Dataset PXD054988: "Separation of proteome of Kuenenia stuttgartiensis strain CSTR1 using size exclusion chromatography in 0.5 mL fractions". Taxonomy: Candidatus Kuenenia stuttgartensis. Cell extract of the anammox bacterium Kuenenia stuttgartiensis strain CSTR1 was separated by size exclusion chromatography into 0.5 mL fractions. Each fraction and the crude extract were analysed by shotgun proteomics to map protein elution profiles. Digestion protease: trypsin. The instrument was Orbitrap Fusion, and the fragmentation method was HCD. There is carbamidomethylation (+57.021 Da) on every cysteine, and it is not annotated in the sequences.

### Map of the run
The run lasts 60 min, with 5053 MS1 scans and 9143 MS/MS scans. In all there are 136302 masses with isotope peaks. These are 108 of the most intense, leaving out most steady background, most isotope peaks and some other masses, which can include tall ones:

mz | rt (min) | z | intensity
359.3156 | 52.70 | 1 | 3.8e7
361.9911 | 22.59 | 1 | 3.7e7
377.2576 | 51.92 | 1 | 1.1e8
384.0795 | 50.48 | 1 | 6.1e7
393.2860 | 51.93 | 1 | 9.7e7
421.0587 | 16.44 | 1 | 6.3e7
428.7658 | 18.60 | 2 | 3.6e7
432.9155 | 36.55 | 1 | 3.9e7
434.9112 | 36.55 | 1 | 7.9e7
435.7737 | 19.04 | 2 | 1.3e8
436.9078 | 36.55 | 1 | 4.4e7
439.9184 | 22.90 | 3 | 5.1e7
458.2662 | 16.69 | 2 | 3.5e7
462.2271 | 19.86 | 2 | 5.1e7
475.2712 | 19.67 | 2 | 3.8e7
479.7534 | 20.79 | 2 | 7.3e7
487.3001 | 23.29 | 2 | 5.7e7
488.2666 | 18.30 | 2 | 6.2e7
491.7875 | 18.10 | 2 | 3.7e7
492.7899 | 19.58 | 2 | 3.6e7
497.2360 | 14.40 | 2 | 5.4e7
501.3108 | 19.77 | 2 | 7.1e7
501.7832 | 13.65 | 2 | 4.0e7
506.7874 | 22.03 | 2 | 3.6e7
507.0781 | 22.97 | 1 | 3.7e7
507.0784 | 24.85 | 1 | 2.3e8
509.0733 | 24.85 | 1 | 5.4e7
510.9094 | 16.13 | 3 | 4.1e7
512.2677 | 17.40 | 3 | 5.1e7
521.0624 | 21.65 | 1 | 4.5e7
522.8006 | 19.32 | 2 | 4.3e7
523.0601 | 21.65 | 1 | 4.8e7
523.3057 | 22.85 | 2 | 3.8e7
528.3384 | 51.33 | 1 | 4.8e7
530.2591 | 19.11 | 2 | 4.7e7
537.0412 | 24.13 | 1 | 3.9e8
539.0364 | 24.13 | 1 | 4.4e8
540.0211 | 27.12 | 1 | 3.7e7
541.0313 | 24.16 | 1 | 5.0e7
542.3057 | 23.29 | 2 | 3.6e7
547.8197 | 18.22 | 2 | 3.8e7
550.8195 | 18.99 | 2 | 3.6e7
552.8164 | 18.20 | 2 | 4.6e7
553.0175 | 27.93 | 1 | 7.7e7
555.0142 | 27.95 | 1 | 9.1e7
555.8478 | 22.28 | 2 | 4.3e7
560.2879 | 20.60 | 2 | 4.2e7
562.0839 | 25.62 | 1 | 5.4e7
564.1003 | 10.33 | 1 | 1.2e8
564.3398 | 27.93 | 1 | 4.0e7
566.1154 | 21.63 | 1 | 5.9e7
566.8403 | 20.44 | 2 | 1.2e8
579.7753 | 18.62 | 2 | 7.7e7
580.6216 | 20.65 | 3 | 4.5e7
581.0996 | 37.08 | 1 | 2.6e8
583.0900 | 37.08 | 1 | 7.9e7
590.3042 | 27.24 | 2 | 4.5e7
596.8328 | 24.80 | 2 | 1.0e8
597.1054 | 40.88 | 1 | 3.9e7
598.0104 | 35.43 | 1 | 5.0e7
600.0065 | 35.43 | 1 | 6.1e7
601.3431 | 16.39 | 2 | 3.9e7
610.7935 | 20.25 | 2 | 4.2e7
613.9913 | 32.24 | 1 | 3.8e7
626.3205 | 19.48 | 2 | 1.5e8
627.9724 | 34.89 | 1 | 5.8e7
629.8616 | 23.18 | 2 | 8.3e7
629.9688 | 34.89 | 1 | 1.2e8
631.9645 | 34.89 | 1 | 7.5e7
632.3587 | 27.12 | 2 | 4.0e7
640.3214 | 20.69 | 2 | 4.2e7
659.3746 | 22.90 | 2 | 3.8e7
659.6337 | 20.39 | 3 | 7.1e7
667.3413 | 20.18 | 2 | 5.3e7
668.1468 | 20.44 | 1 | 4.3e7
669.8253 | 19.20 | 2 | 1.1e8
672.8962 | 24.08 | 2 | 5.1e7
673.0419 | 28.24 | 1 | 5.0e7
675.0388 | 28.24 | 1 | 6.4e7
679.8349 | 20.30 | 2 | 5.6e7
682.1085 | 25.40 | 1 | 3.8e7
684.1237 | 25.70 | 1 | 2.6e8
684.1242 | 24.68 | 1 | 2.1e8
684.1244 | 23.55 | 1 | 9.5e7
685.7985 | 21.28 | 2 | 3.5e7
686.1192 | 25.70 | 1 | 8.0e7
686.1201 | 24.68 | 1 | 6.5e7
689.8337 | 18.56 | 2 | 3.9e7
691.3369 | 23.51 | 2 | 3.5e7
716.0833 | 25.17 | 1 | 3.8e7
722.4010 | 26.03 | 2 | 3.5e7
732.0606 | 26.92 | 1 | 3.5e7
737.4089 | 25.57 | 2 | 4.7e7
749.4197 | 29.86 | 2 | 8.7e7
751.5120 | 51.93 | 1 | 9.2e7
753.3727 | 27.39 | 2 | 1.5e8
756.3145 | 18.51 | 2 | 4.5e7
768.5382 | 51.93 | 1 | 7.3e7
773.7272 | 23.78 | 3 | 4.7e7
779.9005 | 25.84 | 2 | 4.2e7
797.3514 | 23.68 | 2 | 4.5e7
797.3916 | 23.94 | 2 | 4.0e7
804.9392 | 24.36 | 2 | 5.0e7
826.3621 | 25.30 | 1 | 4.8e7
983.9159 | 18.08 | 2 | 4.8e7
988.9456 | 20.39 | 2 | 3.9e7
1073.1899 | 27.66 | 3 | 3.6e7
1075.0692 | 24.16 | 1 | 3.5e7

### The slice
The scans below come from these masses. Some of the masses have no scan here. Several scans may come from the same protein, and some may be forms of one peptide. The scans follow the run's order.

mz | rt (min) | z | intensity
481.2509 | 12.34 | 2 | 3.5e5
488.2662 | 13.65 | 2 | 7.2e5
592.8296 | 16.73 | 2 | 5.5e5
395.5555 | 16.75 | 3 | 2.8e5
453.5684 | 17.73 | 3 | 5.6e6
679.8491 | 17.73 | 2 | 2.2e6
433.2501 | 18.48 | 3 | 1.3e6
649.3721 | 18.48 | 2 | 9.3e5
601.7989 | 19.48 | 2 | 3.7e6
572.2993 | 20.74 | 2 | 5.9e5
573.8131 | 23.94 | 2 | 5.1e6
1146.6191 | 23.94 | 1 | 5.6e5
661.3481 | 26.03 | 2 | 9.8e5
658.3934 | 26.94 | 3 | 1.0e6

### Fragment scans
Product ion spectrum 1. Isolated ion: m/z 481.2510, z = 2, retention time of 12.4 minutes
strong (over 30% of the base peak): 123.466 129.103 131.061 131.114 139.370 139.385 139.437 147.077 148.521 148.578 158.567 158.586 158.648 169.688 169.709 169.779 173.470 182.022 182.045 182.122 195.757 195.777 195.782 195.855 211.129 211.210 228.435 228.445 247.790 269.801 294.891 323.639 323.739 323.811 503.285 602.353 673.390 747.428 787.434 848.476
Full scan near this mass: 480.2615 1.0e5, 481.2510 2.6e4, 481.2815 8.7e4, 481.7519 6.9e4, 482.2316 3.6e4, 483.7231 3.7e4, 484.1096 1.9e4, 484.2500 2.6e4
Call: SSNAVEAGVK
Conf.: strong, 85%
Not ruled out: none of these (very weak, 15%)
Source protein: Putative sirohydrochlorin cobaltochelatase (KsCSTR_23830, Q1Q3S4, Kuenenia stuttgartiensis)
Peaks accounted for: 129.103 [y1-18]; 147.077 [a2]; 503.285 [y5]; 602.353 [y6]; 673.390 [y7]; 787.434 [y8]

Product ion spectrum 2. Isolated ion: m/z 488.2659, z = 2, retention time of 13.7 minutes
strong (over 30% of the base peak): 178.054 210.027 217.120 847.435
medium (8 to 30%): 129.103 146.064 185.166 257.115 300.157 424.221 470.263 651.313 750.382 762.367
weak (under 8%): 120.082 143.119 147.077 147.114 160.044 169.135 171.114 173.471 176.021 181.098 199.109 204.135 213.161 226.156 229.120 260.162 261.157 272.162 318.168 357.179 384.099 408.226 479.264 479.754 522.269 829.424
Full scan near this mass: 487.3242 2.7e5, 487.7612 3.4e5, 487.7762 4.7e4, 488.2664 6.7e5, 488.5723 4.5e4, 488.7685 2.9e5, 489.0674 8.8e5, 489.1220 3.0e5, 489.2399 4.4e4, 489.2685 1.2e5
Call: KPVENFGGK
Conf.: very strong, 99%
Not ruled out: nothing close
Source protein: Putative sirohydrochlorin cobaltochelatase (KsCSTR_23830, Q1Q3S4, Kuenenia stuttgartiensis)
Peaks accounted for: 120.082 [Imm-F]; 129.103 [y1-18]; 147.114 [y1]; 204.135 [y2]; 226.156 [b2]; 261.157 [y3]; 408.226 [y4]; 424.221 [y8(2+)]; 479.264 [p-18(2+)]; 479.754 [p-17(2+)]; 522.269 [y5]; 651.313 [y6]; 750.382 [y7]; 829.424 [b8]; 847.435 [y8]

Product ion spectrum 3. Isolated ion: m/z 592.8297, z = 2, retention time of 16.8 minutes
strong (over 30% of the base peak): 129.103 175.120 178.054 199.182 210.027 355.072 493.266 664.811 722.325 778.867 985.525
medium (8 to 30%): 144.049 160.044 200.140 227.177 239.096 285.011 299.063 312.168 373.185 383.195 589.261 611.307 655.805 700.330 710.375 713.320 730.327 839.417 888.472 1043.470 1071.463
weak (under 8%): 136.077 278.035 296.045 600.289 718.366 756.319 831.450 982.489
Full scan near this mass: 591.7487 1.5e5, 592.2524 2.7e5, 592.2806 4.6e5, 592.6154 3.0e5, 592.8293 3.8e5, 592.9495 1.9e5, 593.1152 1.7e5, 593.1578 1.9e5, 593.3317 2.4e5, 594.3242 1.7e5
Call: AKPGLDEVVEK
Conf.: strong, 85%
Not ruled out: none of these (very weak, 15%)
Source protein: Putative sirohydrochlorin cobaltochelatase (KsCSTR_23830, Q1Q3S4, Kuenenia stuttgartiensis)
Peaks accounted for: 129.103 [y1-18]; 200.140 [b2]; 383.195 [internal PGLD]; 493.266 [y9(2+)]; 611.307 [internal PGLDEV]; 718.366 [y6]; 831.450 [y7]; 888.472 [y8]; 985.525 [y9]

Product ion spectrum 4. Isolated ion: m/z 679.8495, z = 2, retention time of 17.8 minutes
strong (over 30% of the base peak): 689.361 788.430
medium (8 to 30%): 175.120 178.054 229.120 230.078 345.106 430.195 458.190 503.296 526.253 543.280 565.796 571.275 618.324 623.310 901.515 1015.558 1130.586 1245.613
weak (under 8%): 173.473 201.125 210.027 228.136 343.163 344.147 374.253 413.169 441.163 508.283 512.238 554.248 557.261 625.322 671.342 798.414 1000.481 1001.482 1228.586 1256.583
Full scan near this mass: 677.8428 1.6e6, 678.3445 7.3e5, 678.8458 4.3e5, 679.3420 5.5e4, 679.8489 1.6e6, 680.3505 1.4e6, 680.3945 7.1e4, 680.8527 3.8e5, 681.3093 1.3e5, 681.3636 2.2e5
Call: IDDNLVADEAKR
Conf.: very strong, 99%
Not ruled out: nothing close
Source protein: Putative sirohydrochlorin cobaltochelatase (KsCSTR_23830, Q1Q3S4, Kuenenia stuttgartiensis)
Peaks accounted for: 175.120 [y1]; 201.125 [a2]; 228.136 [internal NL]; 229.120 [b2]; 230.078 [internal DN]; 343.163 [internal DNL]; 344.147 [b3]; 345.106 [internal DDN]; 374.253 [y3]; 430.195 [a4]; 441.163 [b4-17]; 458.190 [b4]; 503.296 [y4]; 508.283 [y9(2+)]; 543.280 [a5]; 554.248 [b5-17]; 565.796 [y10(2+)]; 571.275 [b5]; 618.324 [y5]; 623.310 [y11(2+)]; 671.342 [p-17(2+)]; 689.361 [y6]; 788.430 [y7]; 901.515 [y8]; 1015.558 [y9]; 1130.586 [y10]; 1228.586 [y11-17]; 1245.613 [y11]

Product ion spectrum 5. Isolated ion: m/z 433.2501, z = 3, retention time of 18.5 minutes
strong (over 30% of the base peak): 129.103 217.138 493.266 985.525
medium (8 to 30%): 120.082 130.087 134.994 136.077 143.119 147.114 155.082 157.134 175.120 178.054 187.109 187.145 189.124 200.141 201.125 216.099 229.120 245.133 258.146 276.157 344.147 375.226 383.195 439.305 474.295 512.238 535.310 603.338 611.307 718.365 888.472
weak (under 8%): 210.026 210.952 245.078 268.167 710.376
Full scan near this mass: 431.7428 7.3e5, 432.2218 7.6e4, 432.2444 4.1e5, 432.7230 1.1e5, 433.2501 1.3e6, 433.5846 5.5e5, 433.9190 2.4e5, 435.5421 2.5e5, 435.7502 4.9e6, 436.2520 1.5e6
Against scan 3, this peptide measures about 113.08 Da heavier. Recurring here: scan 3's y6, y8, y9 and y9(2+).
Call: LAKPGLDEVVEK
Conf.: very strong, 99%
Not ruled out: nothing close
Source protein: Putative sirohydrochlorin cobaltochelatase (KsCSTR_23830, Q1Q3S4, Kuenenia stuttgartiensis)
Peaks accounted for: 129.103 [y1-18]; 130.087 [y1-17]; 147.114 [y1]; 157.134 [a2]; 258.146 [y2-18]; 268.167 [internal PGL]; 276.157 [y2]; 344.147 [internal DEV]; 375.226 [y3]; 383.195 [internal PGLD]; 474.295 [y4]; 493.266 [y9(2+)]; 512.238 [internal PGLDE]; 603.338 [y5]; 611.307 [internal PGLDEV]; 718.365 [y6]; 888.472 [y8]; 985.525 [y9]

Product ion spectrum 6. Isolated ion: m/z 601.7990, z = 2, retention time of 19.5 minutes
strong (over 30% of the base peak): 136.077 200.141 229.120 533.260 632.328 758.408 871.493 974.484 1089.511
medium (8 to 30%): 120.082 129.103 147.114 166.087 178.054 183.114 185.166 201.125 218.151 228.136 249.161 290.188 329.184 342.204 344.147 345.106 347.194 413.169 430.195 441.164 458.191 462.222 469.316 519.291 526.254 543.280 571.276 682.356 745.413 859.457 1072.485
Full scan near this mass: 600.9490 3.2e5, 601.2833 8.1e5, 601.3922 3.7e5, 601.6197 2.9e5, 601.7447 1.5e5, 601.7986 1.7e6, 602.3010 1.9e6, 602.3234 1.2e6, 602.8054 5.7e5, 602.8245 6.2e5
Against scan 4, the neutral mass is about 156.10 Da lighter. Recurring here: that scan's b2, b3, b4 and b5. Shifted by that mass: scan 4's y3 to 218.151 (y2 here), y4 to 347.194 (y3 here), y5 to 462.222 (y4 here), y6 to 533.260 (y5 here), y7 to 632.328 (y6 here).
Call: IDDNLVADEAK
Conf.: very strong, 99%
Not ruled out: nothing close
Source protein: Putative sirohydrochlorin cobaltochelatase (KsCSTR_23830, Q1Q3S4, Kuenenia stuttgartiensis)
Peaks accounted for: 129.103 [y1-18]; 147.114 [y1]; 200.141 [y2-18]; 201.125 [a2]; 218.151 [y2]; 228.136 [internal NL]; 229.120 [b2]; 329.184 [y3-18]; 344.147 [b3]; 345.106 [internal DDN]; 347.194 [y3]; 430.195 [a4]; 441.164 [b4-17]; 458.191 [b4]; 462.222 [y4]; 533.260 [y5]; 543.280 [a5]; 571.276 [b5]; 632.328 [y6]; 745.413 [y7]; 859.457 [y8]; 974.484 [y9]; 1072.485 [y10-17]; 1089.511 [y10]

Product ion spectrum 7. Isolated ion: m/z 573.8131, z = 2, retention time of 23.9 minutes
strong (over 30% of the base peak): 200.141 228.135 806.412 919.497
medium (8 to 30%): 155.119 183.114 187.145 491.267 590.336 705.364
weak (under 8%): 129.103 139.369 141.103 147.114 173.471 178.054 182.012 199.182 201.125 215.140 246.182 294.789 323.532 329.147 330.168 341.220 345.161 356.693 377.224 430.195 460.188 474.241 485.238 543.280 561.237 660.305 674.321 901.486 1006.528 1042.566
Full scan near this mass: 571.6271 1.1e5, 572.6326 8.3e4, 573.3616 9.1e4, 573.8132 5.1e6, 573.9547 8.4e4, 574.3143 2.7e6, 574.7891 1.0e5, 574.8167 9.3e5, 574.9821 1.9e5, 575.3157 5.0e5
Call: NIITDVNMVK
Conf.: very strong, 99%
Not ruled out: nothing close
Source protein: Putative sirohydrochlorin cobaltochelatase (KsCSTR_23830, Q1Q3S4, Kuenenia stuttgartiensis)
Peaks accounted for: 129.103 [y1-18]; 147.114 [y1]; 187.145 [internal IT-28]; 200.141 [a2]; 215.140 [internal IT]; 228.135 [b2]; 246.182 [y2]; 329.147 [internal DVN]; 330.168 [internal ITD]; 341.220 [b3]; 345.161 [internal VNM]; 377.224 [y3]; 430.195 [internal TDVN]; 460.188 [internal DVNM]; 474.241 [y4-17]; 491.267 [y4]; 590.336 [y5]; 705.364 [y6]; 806.412 [y7]; 901.486 [y8-18]; 919.497 [y8]

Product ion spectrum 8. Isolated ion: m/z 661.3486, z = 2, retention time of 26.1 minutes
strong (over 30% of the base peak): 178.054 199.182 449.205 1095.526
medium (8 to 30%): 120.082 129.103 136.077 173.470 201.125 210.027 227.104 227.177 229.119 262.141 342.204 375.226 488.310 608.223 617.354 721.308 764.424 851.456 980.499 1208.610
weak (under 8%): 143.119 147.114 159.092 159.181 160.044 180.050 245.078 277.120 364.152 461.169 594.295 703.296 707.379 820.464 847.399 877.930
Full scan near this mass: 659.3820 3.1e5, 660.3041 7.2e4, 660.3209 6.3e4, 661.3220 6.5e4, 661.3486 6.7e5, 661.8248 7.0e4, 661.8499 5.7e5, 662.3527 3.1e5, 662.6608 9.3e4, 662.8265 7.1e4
Call: IIDESFEIIDK
Conf.: very strong, 99%
Not ruled out: nothing close
Source protein: Putative sirohydrochlorin cobaltochelatase (KsCSTR_23830, Q1Q3S4, Kuenenia stuttgartiensis)
Peaks accounted for: 120.082 [Imm-F]; 129.103 [y1-18]; 147.114 [y1]; 199.182 [a2]; 201.125 [internal ID-28]; 227.177 [b2]; 229.119 [internal ID]; 245.078 [internal DE]; 262.141 [y2]; 277.120 [internal FE]; 342.204 [b3]; 364.152 [internal ESF]; 375.226 [y3]; 488.310 [y4]; 617.354 [y5]; 764.424 [y6]; 851.456 [y7]; 980.499 [y8]; 1095.526 [y9]; 1208.610 [y10]

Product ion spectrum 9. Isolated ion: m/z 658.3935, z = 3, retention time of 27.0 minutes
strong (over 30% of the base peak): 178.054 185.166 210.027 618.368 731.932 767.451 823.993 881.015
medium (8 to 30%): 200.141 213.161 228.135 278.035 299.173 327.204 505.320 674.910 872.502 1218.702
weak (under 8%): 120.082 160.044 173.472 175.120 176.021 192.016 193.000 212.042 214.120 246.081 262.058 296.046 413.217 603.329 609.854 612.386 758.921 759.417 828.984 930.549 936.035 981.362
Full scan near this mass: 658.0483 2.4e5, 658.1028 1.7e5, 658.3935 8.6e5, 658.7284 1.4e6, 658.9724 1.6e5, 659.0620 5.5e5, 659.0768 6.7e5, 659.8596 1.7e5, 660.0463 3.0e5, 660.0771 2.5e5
Call: LVNLANIPELQRPVIQR
Conf.: very strong, 99%
Not ruled out: nothing close
Source protein: Putative sirohydrochlorin cobaltochelatase (KsCSTR_23830, Q1Q3S4, Kuenenia stuttgartiensis)
Peaks accounted for: 175.120 [y1]; 185.166 [a2]; 200.141 [internal NL-28]; 213.161 [b2]; 214.120 [internal VN]; 228.135 [internal NL]; 299.173 [internal NLA]; 327.204 [b3]; 413.217 [internal NLAN]; 505.320 [y8(2+)]; 609.854 [y10-17(2+)]; 612.386 [y5]; 618.368 [y10(2+)]; 674.910 [y11(2+)]; 731.932 [y12(2+)]; 767.451 [y13(2+)]; 823.993 [y14(2+)]; 872.502 [y15-17(2+)]; 881.015 [y15(2+)]; 930.549 [y16(2+)]; 1218.702 [y10-17]

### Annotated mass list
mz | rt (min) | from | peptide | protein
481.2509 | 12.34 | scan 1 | SSNAVEAGVK | Putative sirohydrochlorin cobaltochelatase (Q1Q3S4)
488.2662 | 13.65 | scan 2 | KPVENFGGK | Putative sirohydrochlorin cobaltochelatase (Q1Q3S4)
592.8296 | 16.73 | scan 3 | AKPGLDEVVEK | Putative sirohydrochlorin cobaltochelatase (Q1Q3S4)
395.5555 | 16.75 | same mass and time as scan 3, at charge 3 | AKPGLDEVVEK | Putative sirohydrochlorin cobaltochelatase (Q1Q3S4)
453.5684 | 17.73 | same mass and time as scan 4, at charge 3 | IDDNLVADEAKR | Putative sirohydrochlorin cobaltochelatase (Q1Q3S4)
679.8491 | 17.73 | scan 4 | IDDNLVADEAKR | Putative sirohydrochlorin cobaltochelatase (Q1Q3S4)
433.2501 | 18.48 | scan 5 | LAKPGLDEVVEK | Putative sirohydrochlorin cobaltochelatase (Q1Q3S4)
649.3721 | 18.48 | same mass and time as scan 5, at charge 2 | LAKPGLDEVVEK | Putative sirohydrochlorin cobaltochelatase (Q1Q3S4)
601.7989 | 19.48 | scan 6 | IDDNLVADEAK | Putative sirohydrochlorin cobaltochelatase (Q1Q3S4)
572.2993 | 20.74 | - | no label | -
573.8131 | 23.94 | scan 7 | NIITDVNMVK | Putative sirohydrochlorin cobaltochelatase (Q1Q3S4)
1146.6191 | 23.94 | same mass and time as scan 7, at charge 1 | NIITDVNMVK | Putative sirohydrochlorin cobaltochelatase (Q1Q3S4)
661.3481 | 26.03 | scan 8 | IIDESFEIIDK | Putative sirohydrochlorin cobaltochelatase (Q1Q3S4)
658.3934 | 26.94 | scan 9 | LVNLANIPELQRPVIQR | Putative sirohydrochlorin cobaltochelatase (Q1Q3S4)

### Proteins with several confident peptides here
- Scans 1, 2, 3, 4, 5, 6, 7, 8 and 9: 9 peptides of Putative sirohydrochlorin cobaltochelatase (KsCSTR_23830, Q1Q3S4, Kuenenia stuttgartiensis). These scans cover residues 44-55, 138-165, 182-191, 198-207, 213-221 and 226-237 of its 337 residues.